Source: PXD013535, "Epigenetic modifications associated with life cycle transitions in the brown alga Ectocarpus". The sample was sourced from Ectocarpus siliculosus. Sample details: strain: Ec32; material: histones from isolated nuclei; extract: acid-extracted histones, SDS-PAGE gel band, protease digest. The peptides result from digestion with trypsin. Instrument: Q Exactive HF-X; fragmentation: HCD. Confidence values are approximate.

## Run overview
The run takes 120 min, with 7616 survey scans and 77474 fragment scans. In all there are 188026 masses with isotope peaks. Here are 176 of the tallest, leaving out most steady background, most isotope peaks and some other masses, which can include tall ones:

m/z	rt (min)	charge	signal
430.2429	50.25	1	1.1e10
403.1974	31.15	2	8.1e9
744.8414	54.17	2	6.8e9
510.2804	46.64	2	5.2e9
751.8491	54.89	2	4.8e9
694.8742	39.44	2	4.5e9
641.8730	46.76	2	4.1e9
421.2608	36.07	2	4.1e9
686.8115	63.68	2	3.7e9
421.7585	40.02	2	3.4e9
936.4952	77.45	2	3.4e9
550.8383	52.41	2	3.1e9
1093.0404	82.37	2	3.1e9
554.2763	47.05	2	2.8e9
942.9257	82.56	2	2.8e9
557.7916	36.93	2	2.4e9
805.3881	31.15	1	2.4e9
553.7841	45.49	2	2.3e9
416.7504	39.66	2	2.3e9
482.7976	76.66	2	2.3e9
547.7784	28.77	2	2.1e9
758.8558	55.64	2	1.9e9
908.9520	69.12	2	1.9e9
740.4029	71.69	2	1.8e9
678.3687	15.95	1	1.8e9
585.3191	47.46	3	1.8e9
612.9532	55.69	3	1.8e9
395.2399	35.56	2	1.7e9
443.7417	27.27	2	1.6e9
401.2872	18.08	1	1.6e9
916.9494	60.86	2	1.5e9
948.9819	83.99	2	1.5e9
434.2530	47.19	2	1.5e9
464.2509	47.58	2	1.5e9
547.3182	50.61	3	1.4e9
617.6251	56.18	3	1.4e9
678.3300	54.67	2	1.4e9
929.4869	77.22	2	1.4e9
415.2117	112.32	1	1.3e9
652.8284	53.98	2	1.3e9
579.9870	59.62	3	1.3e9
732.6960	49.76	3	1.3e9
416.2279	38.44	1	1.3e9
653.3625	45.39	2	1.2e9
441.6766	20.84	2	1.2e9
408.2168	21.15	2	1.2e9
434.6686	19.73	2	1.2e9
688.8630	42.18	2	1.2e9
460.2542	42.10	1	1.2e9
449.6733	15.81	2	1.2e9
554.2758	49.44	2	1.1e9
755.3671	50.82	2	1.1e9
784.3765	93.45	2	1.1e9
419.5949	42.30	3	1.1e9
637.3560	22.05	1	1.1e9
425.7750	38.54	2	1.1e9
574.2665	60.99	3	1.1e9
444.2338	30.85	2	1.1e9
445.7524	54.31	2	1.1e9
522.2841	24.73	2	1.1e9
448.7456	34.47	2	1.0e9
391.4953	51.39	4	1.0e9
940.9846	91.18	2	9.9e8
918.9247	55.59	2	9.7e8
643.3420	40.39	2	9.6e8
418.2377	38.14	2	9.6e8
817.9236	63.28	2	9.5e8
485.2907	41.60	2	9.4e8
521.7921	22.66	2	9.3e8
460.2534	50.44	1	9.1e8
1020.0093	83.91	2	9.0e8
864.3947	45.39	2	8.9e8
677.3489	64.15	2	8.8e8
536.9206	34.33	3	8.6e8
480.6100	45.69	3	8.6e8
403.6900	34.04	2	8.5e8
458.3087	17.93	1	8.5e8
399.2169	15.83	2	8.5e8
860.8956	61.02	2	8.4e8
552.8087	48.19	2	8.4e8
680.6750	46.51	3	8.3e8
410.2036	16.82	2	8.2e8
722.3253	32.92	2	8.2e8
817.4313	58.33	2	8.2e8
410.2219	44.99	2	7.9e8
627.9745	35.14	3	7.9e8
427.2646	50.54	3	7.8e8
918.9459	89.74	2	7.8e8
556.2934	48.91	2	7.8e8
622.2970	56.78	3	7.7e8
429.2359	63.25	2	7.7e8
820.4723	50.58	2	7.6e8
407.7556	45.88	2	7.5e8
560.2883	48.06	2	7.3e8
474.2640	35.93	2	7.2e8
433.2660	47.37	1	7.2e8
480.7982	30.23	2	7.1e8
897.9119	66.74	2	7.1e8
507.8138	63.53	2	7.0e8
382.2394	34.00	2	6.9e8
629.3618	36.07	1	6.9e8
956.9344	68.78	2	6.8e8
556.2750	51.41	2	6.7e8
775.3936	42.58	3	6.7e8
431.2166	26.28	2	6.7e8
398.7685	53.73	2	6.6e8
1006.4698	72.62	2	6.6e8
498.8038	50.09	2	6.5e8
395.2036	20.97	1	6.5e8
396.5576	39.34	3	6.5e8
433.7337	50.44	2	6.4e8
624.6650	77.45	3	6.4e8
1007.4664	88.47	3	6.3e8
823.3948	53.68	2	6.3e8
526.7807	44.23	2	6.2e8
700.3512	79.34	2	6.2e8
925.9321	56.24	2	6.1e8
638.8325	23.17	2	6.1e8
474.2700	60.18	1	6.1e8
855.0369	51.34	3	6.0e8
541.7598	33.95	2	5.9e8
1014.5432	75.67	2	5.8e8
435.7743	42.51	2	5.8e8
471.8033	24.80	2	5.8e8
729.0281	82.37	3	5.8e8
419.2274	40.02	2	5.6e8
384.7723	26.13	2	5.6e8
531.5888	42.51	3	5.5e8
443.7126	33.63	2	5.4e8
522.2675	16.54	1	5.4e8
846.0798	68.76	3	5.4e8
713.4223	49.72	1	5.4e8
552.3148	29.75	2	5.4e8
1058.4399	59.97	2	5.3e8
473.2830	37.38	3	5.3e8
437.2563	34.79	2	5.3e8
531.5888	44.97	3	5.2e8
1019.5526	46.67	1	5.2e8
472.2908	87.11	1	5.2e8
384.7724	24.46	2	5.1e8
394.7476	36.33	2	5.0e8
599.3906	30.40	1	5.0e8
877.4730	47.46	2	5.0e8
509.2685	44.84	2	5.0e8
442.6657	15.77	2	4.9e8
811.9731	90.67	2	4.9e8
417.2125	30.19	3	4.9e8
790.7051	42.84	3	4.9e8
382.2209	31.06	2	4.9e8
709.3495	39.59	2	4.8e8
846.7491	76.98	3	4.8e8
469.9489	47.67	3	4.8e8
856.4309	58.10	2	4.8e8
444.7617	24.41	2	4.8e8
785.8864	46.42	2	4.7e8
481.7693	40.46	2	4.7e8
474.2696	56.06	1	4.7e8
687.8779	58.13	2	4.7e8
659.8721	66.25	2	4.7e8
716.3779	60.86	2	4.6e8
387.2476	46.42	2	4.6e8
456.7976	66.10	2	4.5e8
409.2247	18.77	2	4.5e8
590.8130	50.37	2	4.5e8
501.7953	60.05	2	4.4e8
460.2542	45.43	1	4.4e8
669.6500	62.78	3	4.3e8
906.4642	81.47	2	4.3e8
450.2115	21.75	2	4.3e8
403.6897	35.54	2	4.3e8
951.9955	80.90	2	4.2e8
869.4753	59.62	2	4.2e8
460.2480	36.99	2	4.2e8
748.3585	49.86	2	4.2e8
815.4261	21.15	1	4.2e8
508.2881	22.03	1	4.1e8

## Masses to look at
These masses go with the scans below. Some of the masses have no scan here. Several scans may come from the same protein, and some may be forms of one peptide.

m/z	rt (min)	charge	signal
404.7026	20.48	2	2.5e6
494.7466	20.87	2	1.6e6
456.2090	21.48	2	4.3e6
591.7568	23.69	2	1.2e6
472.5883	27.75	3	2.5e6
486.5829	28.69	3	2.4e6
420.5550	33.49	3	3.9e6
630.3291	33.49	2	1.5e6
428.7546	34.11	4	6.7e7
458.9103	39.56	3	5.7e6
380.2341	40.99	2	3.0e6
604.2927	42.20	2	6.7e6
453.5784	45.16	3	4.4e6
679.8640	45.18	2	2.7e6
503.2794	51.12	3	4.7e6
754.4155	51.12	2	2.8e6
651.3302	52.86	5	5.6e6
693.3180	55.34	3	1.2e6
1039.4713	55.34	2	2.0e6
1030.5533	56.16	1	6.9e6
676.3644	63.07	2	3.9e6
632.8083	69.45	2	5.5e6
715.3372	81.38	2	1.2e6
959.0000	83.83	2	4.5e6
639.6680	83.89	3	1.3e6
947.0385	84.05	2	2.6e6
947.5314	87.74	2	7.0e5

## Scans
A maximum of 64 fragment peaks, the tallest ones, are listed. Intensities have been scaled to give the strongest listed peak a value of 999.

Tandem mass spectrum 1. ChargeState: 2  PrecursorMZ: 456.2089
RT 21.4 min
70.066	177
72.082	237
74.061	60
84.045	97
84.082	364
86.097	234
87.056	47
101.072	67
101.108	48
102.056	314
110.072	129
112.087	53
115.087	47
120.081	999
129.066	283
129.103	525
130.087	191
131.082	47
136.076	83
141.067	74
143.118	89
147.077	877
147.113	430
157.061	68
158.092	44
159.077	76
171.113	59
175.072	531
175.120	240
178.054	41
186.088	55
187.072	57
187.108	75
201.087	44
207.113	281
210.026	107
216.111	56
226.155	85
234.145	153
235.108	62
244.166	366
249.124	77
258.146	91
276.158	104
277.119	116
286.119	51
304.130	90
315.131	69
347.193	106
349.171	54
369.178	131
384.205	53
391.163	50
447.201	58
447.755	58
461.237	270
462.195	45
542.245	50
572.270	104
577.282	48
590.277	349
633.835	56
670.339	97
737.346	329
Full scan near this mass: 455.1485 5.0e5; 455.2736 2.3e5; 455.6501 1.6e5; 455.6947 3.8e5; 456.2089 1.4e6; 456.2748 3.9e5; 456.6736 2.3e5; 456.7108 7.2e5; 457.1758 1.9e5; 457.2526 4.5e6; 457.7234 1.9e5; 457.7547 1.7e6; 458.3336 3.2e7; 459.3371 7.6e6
Fragment annotation: imm(E-H2O) at 84.045; imm(K-NH3) at 84.082; imm(N) at 87.056; imm(K) at 101.108; imm(E) at 102.056; imm(F) at 120.081; y1-H2O+ at 129.103; y1-NH3+ at 130.087; a2+ at 147.077; y1+ at 147.113; b2-H2O+ at 157.061; internal-NA-CO at 158.092; b2+ at 175.072; internal-NA at 186.088; internal-AE at 201.087; internal-SF-CO at 207.113; internal-SF at 235.108; internal-FE-CO at 249.124; y2-H2O+ at 258.146; y2+ at 276.158; internal-FE at 277.119; b3-H2O+ at 304.130; internal-ENA at 315.131; y3+ at 347.193; y6++ at 369.178; internal-FEN at 391.163; p-H2O++ at 447.201; y4+ at 461.237; y5-H2O+ at 572.270; y5+ at 590.277; y6+ at 737.346
Sequence: SSFENAEK (confidence 99%)

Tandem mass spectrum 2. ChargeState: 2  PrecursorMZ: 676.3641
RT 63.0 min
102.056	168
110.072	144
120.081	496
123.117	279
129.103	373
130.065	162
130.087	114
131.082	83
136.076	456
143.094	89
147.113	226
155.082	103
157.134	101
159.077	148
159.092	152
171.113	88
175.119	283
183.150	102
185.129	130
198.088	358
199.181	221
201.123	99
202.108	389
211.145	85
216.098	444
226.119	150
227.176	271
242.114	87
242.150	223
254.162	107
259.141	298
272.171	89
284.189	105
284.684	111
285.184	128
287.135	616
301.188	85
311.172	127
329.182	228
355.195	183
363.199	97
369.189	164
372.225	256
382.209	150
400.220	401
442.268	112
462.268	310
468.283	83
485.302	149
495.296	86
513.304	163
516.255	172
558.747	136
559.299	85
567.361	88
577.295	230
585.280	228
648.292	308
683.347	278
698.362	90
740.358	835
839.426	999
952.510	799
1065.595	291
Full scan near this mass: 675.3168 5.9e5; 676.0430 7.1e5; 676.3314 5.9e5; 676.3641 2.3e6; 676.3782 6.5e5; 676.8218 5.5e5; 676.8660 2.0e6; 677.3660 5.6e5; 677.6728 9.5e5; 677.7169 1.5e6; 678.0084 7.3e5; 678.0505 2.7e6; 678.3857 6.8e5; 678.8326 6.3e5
Fragment annotation: a2+ at 131.082; imm(Y) at 136.076; internal-AL-CO at 157.134; b2+ at 159.077; y1+ at 175.119; internal-AL at 185.129; b3-H2O+ at 198.088; internal-LL-CO at 199.181; internal-VT at 201.123; b3+ at 216.098; internal-LL at 227.176; internal-GAL at 242.150; a4+ at 259.141; b4+ at 287.135; internal-SGAL at 329.182; y3+ at 363.199; a5+ at 372.225; b5-H2O+ at 382.209; b5+ at 400.220; y4+ at 462.268; b6-H2O+ at 495.296; b6+ at 513.304; y5+ at 577.295; y6+ at 740.358; y7+ at 839.426; y8+ at 952.510; y9+ at 1065.595
Sequence: ASGALLVYDVTSR (confidence 99%)

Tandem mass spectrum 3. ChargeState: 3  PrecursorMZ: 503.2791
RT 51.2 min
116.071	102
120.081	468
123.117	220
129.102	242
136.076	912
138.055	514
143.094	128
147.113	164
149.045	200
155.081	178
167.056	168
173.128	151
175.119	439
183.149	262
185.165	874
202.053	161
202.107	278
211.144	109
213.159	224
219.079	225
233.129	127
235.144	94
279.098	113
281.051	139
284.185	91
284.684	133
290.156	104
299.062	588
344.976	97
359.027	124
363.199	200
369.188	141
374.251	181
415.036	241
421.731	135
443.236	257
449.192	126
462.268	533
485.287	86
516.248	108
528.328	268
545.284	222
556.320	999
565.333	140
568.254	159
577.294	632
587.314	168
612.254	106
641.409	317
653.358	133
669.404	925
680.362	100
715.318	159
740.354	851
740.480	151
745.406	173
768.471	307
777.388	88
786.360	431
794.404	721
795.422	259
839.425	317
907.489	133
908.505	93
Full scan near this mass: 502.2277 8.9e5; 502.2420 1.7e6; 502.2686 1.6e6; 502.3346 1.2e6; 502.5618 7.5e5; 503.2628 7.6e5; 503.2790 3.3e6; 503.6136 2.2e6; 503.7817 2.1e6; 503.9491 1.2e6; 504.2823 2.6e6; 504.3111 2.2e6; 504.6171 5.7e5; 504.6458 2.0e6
Relative to scan 2, the neutral mass is about 156.10 Da heavier. Recurring here: scan 2's y1+, y3+, y4+, y5+, y6+ and y7+. Moved by the same mass: scan 2's b4+ to 443.236 (b5+ here), b5+ to 556.320 (b6+ here), b6+ to 669.404 (b7+ here).
Fragment annotation: imm(Y) at 136.076; y1+ at 175.119; y3+ at 363.199; b5+ at 443.236; y4+ at 462.268; a6+ at 528.328; b6+ at 556.320; y5+ at 577.294; a7+ at 641.409; b7+ at 669.404; y6+ at 740.354; a8+ at 740.480; b8+ at 768.471; y7+ at 839.425
Sequence: RASGALLVYDVTSR (confidence 99%)
Probably mixed in: VINDTFGLK [z=2] - y1+ at 147.113; b2+ at 213.159; y5+ at 565.333; y6+ at 680.362; y7+ at 794.404; y8+ at 907.489

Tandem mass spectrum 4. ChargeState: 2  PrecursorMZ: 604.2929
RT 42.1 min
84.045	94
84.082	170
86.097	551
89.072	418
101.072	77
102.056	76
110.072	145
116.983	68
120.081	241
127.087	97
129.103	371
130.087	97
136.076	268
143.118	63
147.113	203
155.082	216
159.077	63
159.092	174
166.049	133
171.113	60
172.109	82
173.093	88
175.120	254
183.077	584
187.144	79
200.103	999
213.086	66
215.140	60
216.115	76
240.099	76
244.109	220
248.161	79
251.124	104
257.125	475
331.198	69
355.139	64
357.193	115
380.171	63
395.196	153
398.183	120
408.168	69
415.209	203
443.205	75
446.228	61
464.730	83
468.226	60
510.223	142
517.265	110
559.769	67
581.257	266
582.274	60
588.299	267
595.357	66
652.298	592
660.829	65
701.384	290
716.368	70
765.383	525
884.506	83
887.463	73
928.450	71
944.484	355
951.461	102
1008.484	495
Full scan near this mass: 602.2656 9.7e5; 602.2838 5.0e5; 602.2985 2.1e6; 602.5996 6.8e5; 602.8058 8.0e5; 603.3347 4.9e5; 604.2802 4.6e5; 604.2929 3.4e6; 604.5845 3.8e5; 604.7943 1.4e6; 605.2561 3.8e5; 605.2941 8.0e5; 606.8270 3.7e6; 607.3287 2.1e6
Fragment annotation: imm(Q-NH3) at 84.045; imm(K-NH3) at 84.082; imm(L/I) at 86.097; imm(Q) at 101.072; y1-H2O+ at 129.103; y1-NH3+ at 130.087; y1+ at 147.113; imm(W) at 159.092; a2+ at 172.109; b2-NH3+ at 183.077; b2+ at 200.103; internal-GW-CO at 216.115; b3-NH3+ at 240.099; internal-GW at 244.109; y2+ at 248.161; b3+ at 257.125; y3-CH4SO+ at 331.198; internal-GWL at 357.193; y3+ at 395.196; a4+ at 415.209; b4+ at 443.205; y4-CH4SO+ at 446.228; y4+ at 510.223; y5-CH4SO+ at 517.265; y10-H2O++ at 559.769; y5+ at 581.257; y6-CH4SO+ at 588.299; y6+ at 652.298; y7-CH4SO+ at 701.384; y7+ at 765.383; y8-CH4SO+ at 887.463; y9-CH4SO+ at 944.484; y8+ at 951.461; y9+ at 1008.484
Sequence: AQGWLAADM[+15.9949]TK (confidence 99%)

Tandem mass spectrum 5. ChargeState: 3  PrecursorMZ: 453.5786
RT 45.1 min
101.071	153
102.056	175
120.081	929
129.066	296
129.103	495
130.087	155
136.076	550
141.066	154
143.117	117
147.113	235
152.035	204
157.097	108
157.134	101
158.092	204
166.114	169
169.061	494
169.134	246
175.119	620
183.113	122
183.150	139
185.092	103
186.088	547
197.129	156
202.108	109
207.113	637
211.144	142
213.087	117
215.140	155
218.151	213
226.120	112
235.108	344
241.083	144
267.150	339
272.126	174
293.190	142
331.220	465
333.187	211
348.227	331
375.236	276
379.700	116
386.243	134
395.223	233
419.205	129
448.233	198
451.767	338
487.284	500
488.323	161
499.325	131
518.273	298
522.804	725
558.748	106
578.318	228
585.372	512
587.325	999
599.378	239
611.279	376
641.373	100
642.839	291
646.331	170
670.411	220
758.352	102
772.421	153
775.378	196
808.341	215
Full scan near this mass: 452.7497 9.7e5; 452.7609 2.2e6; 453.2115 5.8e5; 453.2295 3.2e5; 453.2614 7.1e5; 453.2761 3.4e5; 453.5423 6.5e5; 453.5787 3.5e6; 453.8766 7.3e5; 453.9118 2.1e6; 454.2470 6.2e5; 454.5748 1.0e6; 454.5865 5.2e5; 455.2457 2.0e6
Fragment annotation: imm(Q) at 101.071; imm(E) at 102.056; a2+ at 158.092; y2++ at 166.114; b2-NH3+ at 169.061; y1+ at 175.119; b2+ at 186.088; internal-EAA at 272.126; y2+ at 331.220; y6++ at 395.223; y7++ at 451.767; y8++ at 487.284; y9++ at 522.804; y10-H2O++ at 578.318; y10++ at 587.325; y5-NH3+ at 641.373; y11-NH3++ at 642.839; y6-NH3+ at 772.421
Sequence: GQEAAIMLVDRR (confidence 99%)

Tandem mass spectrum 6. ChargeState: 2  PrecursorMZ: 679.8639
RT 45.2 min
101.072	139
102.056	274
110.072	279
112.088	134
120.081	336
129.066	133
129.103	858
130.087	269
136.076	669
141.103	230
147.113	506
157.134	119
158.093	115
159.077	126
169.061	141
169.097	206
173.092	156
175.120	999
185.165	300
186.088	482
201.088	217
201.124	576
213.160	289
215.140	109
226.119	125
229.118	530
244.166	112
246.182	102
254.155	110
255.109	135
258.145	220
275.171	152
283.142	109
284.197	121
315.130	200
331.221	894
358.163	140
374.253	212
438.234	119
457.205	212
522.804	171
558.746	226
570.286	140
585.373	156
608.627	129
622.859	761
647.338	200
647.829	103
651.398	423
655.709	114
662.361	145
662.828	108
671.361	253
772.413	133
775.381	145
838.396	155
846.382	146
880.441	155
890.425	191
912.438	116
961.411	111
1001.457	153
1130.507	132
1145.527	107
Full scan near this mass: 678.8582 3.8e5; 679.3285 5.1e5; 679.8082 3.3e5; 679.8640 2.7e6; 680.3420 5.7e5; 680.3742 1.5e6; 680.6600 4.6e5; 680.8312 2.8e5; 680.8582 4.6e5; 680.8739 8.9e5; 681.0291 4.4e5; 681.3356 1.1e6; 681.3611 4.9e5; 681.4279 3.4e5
Same neutral mass as scan 5, at another charge and at about the same time. The peaks in common include scan 5's b2+, y1+, y2+ and y9++.
Fragment annotation: imm(Q) at 101.072; imm(E) at 102.056; imm(R-NH3) at 112.088; a2+ at 158.093; b2-NH3+ at 169.061; y1+ at 175.120; b2+ at 186.088; b3+ at 315.130; y2+ at 331.221; b5+ at 457.205; y9++ at 522.804; b6+ at 570.286; y6-NH3+ at 772.413
Sequence: GQEAAIMLVDRR (confidence 99%)

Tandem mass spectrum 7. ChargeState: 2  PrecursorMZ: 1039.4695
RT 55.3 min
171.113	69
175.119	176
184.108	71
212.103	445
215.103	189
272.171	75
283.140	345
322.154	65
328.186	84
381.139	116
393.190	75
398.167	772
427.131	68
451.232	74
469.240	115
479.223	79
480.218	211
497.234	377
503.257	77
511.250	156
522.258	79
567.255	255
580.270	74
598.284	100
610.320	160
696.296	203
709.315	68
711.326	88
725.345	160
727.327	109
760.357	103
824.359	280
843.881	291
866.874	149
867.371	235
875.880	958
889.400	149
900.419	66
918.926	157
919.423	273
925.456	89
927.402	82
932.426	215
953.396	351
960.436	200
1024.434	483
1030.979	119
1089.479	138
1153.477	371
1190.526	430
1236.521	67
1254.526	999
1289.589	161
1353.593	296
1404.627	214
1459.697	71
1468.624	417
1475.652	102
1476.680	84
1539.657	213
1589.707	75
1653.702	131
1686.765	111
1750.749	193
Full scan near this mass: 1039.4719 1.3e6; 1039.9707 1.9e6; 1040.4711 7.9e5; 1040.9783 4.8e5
Fragment annotation: y1+ at 175.119; internal-PN-CO at 184.108; internal-PN at 212.103; b2+ at 215.103; internal-PNA at 283.140; y2+ at 322.154; b3+ at 328.186; y3+ at 393.190; internal-PNAD at 398.167; y4+ at 480.218; internal-PNADV at 497.234; y5-CH4SO+ at 503.257; b5-NH3+ at 522.258; y5+ at 567.255; internal-PNADVT at 598.284; b6+ at 610.320; y6+ at 696.296; b7+ at 725.345; y7-CH4SO+ at 760.357; y7+ at 824.359; y16-CH4SO++ at 843.881; y16-H2O++ at 866.874; y16-NH3++ at 867.371; y16++ at 875.880; y8-CH4SO+ at 889.400; y17-CH4SO++ at 900.419; b9+ at 925.456; y17++ at 932.426; y8+ at 953.396; y9-CH4SO+ at 960.436; y9+ at 1024.434; y10-CH4SO+ at 1089.479; y10+ at 1153.477; y11-CH4SO+ at 1190.526; y11-H2O+ at 1236.521; y11+ at 1254.526; y12-CH4SO+ at 1289.589; y12+ at 1353.593; y13-CH4SO+ at 1404.627; y13+ at 1468.624; y14-CH4SO+ at 1475.652; y14+ at 1539.657; y15-CH4SO+ at 1589.707; y15+ at 1653.702; y16-CH4SO+ at 1686.765; y16+ at 1750.749
Sequence: VDLPNADVTEAEQESSAM[+15.9949]R (confidence 99%)

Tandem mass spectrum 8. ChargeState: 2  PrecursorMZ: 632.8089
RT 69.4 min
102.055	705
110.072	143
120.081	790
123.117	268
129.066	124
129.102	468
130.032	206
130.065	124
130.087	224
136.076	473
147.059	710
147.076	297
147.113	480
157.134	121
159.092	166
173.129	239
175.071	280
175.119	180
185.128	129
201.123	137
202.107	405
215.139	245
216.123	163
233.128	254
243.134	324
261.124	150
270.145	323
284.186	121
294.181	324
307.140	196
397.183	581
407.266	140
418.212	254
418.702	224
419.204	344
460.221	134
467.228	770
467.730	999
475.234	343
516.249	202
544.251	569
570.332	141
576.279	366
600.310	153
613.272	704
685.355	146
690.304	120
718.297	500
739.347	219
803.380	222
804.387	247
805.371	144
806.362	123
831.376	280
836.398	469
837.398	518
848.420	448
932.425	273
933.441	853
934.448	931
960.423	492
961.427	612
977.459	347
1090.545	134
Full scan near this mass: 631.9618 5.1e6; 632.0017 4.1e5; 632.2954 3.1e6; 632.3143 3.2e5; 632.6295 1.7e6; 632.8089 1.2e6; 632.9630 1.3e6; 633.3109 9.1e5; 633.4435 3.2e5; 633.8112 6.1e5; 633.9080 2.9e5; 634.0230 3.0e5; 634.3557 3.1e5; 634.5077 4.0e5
Fragment annotation: imm(E) at 102.055; imm(F) at 120.081; y1-H2O+ at 129.102; y1-NH3+ at 130.087; imm(Y) at 136.076; a2+ at 147.076; y1+ at 147.113; b2+ at 175.071; b3-H2O+ at 270.145; y2+ at 294.181; y3+ at 407.266; y4+ at 570.332; y5+ at 685.355; y6+ at 848.420; y7+ at 977.459; y8+ at 1090.545
Sequence: SSLEYDYLFK (confidence 99%)

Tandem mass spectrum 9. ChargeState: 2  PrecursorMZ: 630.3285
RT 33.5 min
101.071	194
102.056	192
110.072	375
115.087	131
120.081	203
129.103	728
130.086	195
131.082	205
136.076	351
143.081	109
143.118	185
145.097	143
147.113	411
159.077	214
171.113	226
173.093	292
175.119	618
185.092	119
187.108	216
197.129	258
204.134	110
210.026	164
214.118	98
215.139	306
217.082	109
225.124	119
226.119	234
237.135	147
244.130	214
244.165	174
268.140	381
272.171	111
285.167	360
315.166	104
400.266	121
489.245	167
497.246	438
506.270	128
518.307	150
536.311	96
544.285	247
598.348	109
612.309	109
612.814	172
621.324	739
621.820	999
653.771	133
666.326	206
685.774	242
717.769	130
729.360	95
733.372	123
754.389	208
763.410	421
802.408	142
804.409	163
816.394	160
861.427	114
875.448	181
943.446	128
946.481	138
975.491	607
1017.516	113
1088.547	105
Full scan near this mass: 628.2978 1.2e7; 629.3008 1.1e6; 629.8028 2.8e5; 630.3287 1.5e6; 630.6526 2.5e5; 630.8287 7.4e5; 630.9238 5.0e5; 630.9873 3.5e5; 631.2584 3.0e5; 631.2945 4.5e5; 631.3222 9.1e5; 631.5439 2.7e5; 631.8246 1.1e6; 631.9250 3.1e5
Fragment annotation: a1+ at 101.071; imm(F) at 120.081; y1+ at 175.119; b2-NH3+ at 268.140; b2+ at 285.167; y4-NH3+ at 489.245; b4+ at 497.246; y4+ at 506.270; p-H2O++ at 621.324; p-NH3++ at 621.820; b7+ at 754.389; y7+ at 763.410; y9+ at 975.491
Sequence: QRPDGTVPSFR (confidence 90%)

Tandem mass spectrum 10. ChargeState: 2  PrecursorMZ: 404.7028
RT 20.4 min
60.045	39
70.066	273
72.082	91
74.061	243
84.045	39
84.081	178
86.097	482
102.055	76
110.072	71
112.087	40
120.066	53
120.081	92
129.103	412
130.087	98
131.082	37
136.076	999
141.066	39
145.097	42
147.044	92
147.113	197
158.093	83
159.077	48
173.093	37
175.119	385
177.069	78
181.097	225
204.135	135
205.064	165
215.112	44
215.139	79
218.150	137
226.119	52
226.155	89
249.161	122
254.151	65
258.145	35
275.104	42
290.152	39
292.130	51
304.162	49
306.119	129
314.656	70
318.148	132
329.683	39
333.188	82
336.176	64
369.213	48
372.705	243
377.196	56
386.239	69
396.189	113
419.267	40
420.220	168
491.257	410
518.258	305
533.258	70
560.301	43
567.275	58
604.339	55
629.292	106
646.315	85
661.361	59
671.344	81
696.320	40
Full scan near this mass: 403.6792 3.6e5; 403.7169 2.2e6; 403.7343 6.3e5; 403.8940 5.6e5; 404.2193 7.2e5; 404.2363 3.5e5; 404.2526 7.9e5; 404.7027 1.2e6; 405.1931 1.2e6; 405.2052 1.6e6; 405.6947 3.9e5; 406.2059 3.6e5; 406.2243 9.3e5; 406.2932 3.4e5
Fragment annotation: imm(S) at 60.045; imm(L/I) at 86.097; imm(R-NH3) at 112.087; b2-CH4SO+ at 141.066; y1-NH3+ at 158.093; y1+ at 175.119; a2+ at 177.069; b2+ at 205.064; b3-CH4SO+ at 254.151; a3+ at 290.152; b3+ at 318.148; y3+ at 333.188; p-CH4SO++ at 372.705; p-NH3++ at 396.189; y4+ at 420.220; y5+ at 491.257; y6+ at 604.339; y7+ at 661.361
Sequence: M[+15.9949]GLASSAR (confidence 99%)

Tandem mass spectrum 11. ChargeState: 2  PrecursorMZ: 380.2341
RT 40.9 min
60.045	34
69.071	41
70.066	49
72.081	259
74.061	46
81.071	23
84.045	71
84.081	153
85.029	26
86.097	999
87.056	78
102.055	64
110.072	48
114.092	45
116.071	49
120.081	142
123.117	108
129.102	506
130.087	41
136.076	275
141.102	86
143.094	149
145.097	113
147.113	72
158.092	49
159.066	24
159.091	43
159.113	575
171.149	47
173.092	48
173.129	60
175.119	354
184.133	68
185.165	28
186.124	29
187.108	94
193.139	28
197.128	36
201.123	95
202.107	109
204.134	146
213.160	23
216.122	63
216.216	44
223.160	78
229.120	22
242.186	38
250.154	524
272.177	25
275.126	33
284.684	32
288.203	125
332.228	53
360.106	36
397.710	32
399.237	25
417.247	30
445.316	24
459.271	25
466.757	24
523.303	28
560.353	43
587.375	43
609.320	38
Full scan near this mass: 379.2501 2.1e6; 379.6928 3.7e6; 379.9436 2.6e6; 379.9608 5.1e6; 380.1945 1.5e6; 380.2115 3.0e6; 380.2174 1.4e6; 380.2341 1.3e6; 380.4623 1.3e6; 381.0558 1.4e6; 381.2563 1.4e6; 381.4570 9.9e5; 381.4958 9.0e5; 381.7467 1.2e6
Fragment annotation: a1+ at 74.061; imm(K-NH3) at 84.081; a2+ at 145.097; y1-NH3+ at 158.092; b2+ at 173.092; y1+ at 175.119; y4+ at 459.271; y5+ at 587.375
Sequence: TAKGRAR (confidence 20%); else TAIDLVK (confidence 15%)

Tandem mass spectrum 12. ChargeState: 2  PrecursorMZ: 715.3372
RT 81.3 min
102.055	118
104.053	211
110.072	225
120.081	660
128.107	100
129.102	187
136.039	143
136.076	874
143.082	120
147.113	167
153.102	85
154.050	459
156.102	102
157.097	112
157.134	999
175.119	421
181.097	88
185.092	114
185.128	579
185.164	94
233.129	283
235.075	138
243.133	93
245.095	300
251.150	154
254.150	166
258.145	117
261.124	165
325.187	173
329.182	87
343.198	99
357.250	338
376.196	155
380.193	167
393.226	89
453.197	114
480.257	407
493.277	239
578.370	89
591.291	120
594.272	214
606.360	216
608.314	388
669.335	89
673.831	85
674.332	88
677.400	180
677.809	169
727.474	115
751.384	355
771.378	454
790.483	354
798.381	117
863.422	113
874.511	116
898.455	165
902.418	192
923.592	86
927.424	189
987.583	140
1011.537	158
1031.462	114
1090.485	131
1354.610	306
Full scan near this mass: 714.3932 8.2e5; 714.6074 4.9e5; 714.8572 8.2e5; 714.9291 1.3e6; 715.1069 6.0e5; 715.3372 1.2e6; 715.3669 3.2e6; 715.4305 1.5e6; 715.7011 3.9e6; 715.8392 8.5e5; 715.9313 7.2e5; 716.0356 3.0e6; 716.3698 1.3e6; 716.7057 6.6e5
Fragment annotation: no assignments
Sequence: unknown
Part of the spectrum fits: ALLELHLPPEEMYQSFAR [z=3] - y1+ at 175.119; b2+ at 185.128; y3+ at 393.226; y4+ at 480.257; y5+ at 608.314; b6+ at 677.400; y6+ at 771.378; b7+ at 790.483; y7+ at 902.418; y8+ at 1031.462; y11+ at 1354.610

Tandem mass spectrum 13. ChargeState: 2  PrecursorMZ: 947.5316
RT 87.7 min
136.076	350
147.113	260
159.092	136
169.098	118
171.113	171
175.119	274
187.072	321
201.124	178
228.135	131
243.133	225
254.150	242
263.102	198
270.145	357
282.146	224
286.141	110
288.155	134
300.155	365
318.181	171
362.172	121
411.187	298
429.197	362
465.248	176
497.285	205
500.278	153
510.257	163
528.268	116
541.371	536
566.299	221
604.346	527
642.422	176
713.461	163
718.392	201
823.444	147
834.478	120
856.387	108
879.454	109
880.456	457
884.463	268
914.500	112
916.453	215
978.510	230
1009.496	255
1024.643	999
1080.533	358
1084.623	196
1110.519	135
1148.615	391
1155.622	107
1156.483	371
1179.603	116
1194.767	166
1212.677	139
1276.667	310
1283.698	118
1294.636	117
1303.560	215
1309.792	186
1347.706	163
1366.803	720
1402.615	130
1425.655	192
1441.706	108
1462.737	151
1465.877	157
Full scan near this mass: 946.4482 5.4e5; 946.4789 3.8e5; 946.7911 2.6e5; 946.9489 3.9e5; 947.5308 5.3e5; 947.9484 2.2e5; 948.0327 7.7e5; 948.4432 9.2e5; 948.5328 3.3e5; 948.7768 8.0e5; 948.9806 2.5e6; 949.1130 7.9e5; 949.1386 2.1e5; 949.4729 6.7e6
Fragment annotation: y1+ at 147.113; b2+ at 187.072; internal-ATP at 270.145; b3-H2O+ at 282.146; internal-EVG at 286.141; b3+ at 300.155; b4-H2O+ at 411.187; b4+ at 429.197; b5-H2O+ at 510.257; b5+ at 528.268; y5+ at 541.371; y6+ at 642.422; y7+ at 713.461; y10+ at 1024.643; y12+ at 1194.767; y13+ at 1309.792; y14+ at 1366.803; y15+ at 1465.877
Sequence: EGIEVGN[+0.9840]GLPTLATPAIIK (confidence 99%)

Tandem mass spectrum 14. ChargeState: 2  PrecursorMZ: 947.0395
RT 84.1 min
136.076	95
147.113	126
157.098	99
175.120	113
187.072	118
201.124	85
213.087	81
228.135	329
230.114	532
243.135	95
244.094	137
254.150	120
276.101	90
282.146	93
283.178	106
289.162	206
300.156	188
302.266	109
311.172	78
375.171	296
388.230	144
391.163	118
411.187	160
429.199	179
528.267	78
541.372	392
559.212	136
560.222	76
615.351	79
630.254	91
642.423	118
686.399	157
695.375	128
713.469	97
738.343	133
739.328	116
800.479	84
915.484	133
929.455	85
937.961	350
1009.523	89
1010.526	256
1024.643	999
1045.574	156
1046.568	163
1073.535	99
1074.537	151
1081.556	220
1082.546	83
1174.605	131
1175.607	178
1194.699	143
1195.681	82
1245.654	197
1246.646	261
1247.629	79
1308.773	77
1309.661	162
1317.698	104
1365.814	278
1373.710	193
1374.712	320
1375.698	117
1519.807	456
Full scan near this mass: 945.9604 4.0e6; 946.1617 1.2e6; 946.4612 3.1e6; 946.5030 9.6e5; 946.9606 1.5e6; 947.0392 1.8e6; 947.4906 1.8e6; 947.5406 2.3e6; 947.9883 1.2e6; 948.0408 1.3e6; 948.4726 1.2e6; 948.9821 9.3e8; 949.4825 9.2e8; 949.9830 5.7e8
Relative to scan 13, the neutral mass is about 0.98 Da lighter. Shared peaks include that scan's b2+, b3+, b4+, b5+, y1+, y5+, y6+ and y10+. Shifted by that mass: that scan's y14+ to 1365.814.
Fragment annotation: y1+ at 147.113; b2+ at 187.072; b3-H2O+ at 282.146; b3+ at 300.156; b4-H2O+ at 411.187; b4+ at 429.199; b5+ at 528.267; y5+ at 541.372; y6+ at 642.423; b8-H2O+ at 738.343; b8-NH3+ at 739.328; y10+ at 1024.643; y14+ at 1365.814
Sequence: EGIEVGNGLPTLATPAIIK (confidence 99%)

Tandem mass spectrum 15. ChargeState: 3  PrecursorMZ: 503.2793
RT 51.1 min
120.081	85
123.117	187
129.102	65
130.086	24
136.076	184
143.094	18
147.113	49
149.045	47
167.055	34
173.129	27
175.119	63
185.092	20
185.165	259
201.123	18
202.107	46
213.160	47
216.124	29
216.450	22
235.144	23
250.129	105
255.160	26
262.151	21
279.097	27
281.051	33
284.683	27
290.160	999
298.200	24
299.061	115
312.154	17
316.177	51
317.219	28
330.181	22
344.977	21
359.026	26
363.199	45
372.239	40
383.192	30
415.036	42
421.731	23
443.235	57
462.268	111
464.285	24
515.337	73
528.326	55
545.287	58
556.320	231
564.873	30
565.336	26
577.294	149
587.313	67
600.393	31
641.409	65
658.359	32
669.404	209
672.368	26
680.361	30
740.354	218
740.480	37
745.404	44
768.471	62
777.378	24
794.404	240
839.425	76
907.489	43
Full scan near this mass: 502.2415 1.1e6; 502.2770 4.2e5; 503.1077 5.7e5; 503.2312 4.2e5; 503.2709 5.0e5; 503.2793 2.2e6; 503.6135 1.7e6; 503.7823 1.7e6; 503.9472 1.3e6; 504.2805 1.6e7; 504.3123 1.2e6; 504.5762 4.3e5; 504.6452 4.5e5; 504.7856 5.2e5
Same precursor as scan 3 and at about the same time. Shared peaks include scan 3's b7+, b8+, y1+, y3+, y4+, y5+, y6+ and y7+.
Fragment annotation: imm(Y) at 136.076; y1+ at 175.119; y2+ at 262.151; y3+ at 363.199; b5+ at 443.235; y4+ at 462.268; a6+ at 528.326; b6+ at 556.320; y5+ at 577.294; a7+ at 641.409; b13-H2O++ at 658.359; b7+ at 669.404; y6+ at 740.354; a8+ at 740.480; b8+ at 768.471; y7+ at 839.425
Sequence: RASGALLVYDVTSR (confidence 99%)
Probably mixed in: VINDTFGLK [z=2] - y1+ at 147.113; b2+ at 213.160; y3+ at 317.219; y4+ at 464.285; y5+ at 565.336; y6+ at 680.361; y7+ at 794.404; y8+ at 907.489

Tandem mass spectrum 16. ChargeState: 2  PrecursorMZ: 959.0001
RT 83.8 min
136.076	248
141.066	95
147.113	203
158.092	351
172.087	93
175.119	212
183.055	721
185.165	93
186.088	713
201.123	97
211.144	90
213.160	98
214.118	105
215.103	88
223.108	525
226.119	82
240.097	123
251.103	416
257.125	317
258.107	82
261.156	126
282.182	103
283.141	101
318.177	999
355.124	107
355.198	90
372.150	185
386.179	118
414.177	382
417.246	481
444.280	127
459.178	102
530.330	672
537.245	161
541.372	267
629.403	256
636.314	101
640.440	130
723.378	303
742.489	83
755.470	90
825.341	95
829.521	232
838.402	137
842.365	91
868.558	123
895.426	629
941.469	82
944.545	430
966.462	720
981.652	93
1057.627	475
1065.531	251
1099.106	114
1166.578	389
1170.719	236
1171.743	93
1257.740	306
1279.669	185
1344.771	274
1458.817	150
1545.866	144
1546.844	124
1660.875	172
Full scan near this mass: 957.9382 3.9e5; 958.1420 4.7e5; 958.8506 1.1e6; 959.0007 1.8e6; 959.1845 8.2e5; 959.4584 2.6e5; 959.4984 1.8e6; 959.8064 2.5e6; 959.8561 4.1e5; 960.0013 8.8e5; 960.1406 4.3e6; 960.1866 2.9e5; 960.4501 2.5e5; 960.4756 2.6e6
Fragment annotation: y1+ at 147.113; a2+ at 158.092; internal-LV-CO at 185.165; b2+ at 186.088; internal-SL at 201.123; internal-LV at 213.160; b3-NH3+ at 240.097; b3+ at 257.125; internal-AAD at 258.107; y2+ at 261.156; y3+ at 318.177; b4-NH3+ at 355.124; b4+ at 372.150; y4+ at 417.246; b5+ at 459.178; y5+ at 530.330; y6+ at 629.403; y7+ at 742.489; y8+ at 829.521; b9-H2O+ at 842.365; y9+ at 944.545; y10+ at 1057.627; y11+ at 1170.719; y12+ at 1257.740; y13+ at 1344.771; y14+ at 1458.817; y15+ at 1545.866; y16+ at 1660.875
Sequence: NAADSNSSLLDSLVLVGNK (confidence 99%)

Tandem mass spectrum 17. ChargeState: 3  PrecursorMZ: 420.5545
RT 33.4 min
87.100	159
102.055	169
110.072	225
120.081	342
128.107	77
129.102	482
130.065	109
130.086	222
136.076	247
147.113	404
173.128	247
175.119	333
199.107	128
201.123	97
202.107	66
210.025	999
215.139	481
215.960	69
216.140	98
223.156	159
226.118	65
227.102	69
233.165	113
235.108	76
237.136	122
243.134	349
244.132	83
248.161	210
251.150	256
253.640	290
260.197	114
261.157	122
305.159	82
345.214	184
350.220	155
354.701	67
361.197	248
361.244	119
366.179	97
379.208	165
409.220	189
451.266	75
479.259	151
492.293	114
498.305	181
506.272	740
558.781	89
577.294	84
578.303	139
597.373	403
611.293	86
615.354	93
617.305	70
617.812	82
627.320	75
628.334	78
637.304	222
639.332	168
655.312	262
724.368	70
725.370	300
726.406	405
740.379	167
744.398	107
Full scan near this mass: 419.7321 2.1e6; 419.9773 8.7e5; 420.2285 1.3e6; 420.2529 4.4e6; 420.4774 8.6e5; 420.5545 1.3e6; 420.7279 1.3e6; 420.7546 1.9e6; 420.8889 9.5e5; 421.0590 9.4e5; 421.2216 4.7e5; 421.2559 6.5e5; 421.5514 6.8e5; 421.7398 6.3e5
Fragment annotation: imm(F) at 120.081; y1+ at 175.119; y4++ at 253.640; y2-NH3+ at 305.159; y3+ at 409.220; y4+ at 506.272; a6+ at 627.320; b6-H2O+ at 637.304; b6+ at 655.312
Sequence: QRPDGTVPSFR (confidence 90%)

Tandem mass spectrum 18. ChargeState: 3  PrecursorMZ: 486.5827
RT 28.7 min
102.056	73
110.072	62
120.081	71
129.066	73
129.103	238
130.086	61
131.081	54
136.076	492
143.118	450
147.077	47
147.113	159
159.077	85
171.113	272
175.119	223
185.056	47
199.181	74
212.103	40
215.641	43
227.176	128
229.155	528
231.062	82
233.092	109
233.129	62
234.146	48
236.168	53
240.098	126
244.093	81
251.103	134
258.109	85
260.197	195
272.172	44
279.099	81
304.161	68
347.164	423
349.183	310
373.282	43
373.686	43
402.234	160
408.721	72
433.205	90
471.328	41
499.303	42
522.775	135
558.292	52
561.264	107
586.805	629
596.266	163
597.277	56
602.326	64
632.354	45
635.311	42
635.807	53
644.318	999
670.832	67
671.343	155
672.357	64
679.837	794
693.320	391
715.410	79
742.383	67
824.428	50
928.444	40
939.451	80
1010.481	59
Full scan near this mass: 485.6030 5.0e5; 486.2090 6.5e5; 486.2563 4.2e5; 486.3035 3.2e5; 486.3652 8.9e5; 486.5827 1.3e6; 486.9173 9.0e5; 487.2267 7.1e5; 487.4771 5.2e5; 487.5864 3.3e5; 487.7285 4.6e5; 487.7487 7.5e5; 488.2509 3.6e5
Fragment annotation: imm(E) at 102.056; internal-GA at 129.066; a2+ at 143.118; b2+ at 171.113; y1+ at 175.119; internal-ADG at 244.093; y3+ at 349.183; y7++ at 408.721; y9++ at 522.775; y10++ at 558.292; y5+ at 561.264; y11++ at 586.805; y12-H2O++ at 635.311; y12-NH3++ at 635.807; y12++ at 644.318; y13-H2O++ at 670.832; y13++ at 679.837; y8-NH3+ at 928.444
Sequence: VADGAVERVPDSSR (confidence 99%)

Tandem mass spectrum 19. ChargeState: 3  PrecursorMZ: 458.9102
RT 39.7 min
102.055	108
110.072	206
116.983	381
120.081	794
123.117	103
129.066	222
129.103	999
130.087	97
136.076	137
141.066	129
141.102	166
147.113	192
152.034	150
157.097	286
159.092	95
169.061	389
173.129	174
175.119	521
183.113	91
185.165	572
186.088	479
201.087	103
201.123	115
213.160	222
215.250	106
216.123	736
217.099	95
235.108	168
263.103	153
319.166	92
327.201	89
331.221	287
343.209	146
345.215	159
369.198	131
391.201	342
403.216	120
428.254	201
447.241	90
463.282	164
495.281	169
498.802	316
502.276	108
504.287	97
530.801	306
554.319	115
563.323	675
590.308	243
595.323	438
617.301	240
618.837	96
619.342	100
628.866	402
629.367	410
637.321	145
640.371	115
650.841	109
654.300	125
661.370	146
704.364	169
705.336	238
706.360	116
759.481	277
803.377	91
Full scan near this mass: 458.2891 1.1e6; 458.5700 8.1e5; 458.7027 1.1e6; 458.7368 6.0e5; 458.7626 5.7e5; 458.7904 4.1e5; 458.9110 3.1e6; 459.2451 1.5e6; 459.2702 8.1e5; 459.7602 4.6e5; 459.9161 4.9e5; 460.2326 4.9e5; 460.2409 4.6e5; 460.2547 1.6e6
Relative to scan 5, the neutral mass is about 15.99 Da heavier. Shared peaks include scan 5's b2+, y1+ and y2+. Shifted by that mass, divided by the ion's charge: that scan's y8++ to 495.281, y9++ to 530.801, y10++ to 595.323.
Fragment annotation: imm(E) at 102.055; b2-NH3+ at 169.061; y1+ at 175.119; b2+ at 186.088; y2+ at 331.221; y8-CH4SO++ at 463.282; y8++ at 495.281; y9-CH4SO++ at 498.802; y9++ at 530.801; y10-CH4SO++ at 563.323; y10++ at 595.323; y11-NH3++ at 650.841
Sequence: GQEAAIM[+15.9949]LVDRR (confidence 99%)

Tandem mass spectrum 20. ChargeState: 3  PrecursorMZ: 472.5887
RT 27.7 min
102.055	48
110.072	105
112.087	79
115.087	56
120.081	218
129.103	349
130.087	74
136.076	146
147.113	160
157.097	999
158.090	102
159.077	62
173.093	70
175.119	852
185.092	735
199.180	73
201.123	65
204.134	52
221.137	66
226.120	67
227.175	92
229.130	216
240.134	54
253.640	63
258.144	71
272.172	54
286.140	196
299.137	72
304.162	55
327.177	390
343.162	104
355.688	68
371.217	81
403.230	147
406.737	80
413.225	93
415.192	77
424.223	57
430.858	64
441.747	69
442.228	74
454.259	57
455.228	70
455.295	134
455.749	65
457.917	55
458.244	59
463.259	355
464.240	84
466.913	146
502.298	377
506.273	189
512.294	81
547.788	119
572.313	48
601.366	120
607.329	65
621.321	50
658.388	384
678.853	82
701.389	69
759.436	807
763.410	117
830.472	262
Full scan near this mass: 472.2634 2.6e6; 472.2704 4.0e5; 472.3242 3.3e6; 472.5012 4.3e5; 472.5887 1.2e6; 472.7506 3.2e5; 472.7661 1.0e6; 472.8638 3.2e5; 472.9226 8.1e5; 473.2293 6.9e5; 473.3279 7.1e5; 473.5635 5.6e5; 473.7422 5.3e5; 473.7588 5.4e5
Relative to scan 9, this peptide measures about 156.10 Da heavier. Recurring here: scan 9's y1+, y4+ and y7+.
Fragment annotation: imm(R-NH3) at 112.087; imm(F) at 120.081; y1-NH3+ at 158.090; y1+ at 175.119; b3++ at 221.137; internal-GTV-H2O at 240.134; y4++ at 253.640; internal-GTV at 258.144; b5++ at 327.177; b6++ at 355.688; b8++ at 455.749; p-NH3+++ at 466.913; y4+ at 506.273; b10++ at 547.788; b11++ at 621.321; y7+ at 763.410
Sequence: RQRPDGTVPSFR (confidence 99%)

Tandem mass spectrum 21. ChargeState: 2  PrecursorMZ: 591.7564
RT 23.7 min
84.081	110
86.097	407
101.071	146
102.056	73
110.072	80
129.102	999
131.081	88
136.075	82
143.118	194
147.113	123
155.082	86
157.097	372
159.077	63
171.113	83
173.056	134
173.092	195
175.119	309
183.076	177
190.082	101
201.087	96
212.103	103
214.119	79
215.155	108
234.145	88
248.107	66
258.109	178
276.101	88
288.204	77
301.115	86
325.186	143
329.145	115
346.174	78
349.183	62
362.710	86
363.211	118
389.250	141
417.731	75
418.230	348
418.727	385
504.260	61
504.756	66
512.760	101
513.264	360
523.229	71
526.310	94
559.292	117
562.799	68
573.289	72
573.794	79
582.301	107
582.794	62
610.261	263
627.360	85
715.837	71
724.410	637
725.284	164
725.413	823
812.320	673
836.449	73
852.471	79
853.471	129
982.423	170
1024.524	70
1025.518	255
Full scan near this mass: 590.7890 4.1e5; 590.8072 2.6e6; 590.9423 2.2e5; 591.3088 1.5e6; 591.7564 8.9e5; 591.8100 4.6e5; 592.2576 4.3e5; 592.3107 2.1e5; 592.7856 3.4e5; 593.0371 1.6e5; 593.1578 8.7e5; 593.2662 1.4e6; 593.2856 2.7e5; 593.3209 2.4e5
Fragment annotation: imm(L/I) at 86.097; a1+ at 102.056; a2+ at 173.092; y1+ at 175.119; b2-H2O+ at 183.076; b2+ at 201.087; b3+ at 258.109; y3+ at 349.183; y4+ at 523.229; y5+ at 610.261; y6+ at 725.284; y7+ at 812.320; y9+ at 982.423
Sequence: EAGLSDSC[+71.0371]SSR (confidence 90%)

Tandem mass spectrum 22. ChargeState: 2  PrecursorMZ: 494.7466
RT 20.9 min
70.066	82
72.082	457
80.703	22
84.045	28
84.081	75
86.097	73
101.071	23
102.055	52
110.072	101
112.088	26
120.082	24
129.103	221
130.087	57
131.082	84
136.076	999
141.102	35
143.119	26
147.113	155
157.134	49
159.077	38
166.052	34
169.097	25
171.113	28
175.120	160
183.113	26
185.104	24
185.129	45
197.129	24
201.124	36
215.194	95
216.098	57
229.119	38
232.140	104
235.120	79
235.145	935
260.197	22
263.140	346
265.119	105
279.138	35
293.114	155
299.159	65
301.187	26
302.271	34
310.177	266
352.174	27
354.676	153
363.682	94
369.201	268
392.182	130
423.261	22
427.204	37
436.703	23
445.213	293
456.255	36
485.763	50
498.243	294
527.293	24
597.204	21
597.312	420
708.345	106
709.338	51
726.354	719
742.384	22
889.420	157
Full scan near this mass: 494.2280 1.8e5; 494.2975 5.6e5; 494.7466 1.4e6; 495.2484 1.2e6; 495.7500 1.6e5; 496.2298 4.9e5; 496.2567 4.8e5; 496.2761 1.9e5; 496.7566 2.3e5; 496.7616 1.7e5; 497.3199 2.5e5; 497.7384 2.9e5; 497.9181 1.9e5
Fragment annotation: imm(V) at 72.082; imm(E-H2O) at 84.045; imm(E) at 102.055; imm(H) at 110.072; imm(R-NH3) at 112.088; imm(Y) at 136.076; y1+ at 175.120; internal-EV-CO at 201.124; internal-EV at 229.119; y2+ at 232.140; a2+ at 235.145; b2+ at 263.140; internal-YE-CO at 265.119; internal-YE at 293.114; y5++ at 299.159; y3-NH3+ at 352.174; y6-H2O++ at 354.676; y6++ at 363.682; y3+ at 369.201; b3+ at 392.182; y7-NH3++ at 436.703; y7++ at 445.213; y4+ at 498.243; y5+ at 597.312; y6-H2O+ at 708.345; y6+ at 726.354; y7+ at 889.420
Sequence: VYEVEHGR (confidence 99%)

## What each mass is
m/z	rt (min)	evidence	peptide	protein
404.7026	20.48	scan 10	M[+15.9949]GLASSAR	Rab11B
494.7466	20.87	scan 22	VYEVEHGR	Rab11B
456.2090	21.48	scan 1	SSFENAEK	Rab11B
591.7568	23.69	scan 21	EAGLSDSC[+71.0371]SSR	SMT1
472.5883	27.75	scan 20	RQRPDGTVPSFR	Rab11B
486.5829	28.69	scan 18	VADGAVERVPDSSR	NECAP PHear domain-containing protein (D8LLJ9)
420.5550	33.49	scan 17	QRPDGTVPSFR	Rab11B
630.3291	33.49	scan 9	QRPDGTVPSFR	Rab11B
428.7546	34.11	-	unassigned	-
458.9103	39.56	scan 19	GQEAAIM[+15.9949]LVDRR	NECAP PHear domain-containing protein (D8LLJ9)
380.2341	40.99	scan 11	TAKGRAR (only a guess)	-
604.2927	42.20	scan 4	AQGWLAADM[+15.9949]TK	NECAP PHear domain-containing protein (D8LLJ9)
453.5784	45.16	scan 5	GQEAAIMLVDRR	NECAP PHear domain-containing protein (D8LLJ9)
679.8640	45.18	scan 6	GQEAAIMLVDRR	NECAP PHear domain-containing protein (D8LLJ9)
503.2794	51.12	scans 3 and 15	RASGALLVYDVTSR	Rab11B
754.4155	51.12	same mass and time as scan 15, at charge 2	RASGALLVYDVTSR	Rab11B
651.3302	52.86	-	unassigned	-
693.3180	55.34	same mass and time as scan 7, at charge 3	VDLPNADVTEAEQESSAM[+15.9949]R	Rab11B
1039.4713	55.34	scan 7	VDLPNADVTEAEQESSAM[+15.9949]R	Rab11B
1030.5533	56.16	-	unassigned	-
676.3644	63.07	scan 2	ASGALLVYDVTSR	Rab11B
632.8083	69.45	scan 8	SSLEYDYLFK	Rab11B
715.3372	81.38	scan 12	unassigned	-
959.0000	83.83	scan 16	NAADSNSSLLDSLVLVGNK	Rab11B
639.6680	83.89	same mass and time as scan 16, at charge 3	NAADSNSSLLDSLVLVGNK	Rab11B
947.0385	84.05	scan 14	EGIEVGNGLPTLATPAIIK	SMT1
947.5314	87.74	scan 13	EGIEVGN[+0.9840]GLPTLATPAIIK	SMT1

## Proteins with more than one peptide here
- Scans 1, 2, 3, 7, 8, 9, 10, 15, 16, 17, 20 and 22: 10 peptides of Rab11B, RAB family GTPase (Rab11B, D7G6B4). These scans cover residues 5-14, 38-49, 96-117, 125-170 and 190-197 of its 229 residues.
- Scans 4, 5, 6, 18 and 19: 3 peptides of NECAP PHear domain-containing protein (Esi_0037_0016, D8LLJ9). These scans cover residues 31-41, 54-65 and 75-88 of its 304 residues.
- Scans 13, 14 and 21: 2 peptides of Methyltransferase (SMT1, D8LBF8). These scans cover residues 198-208 and 277-295 of its 398 residues.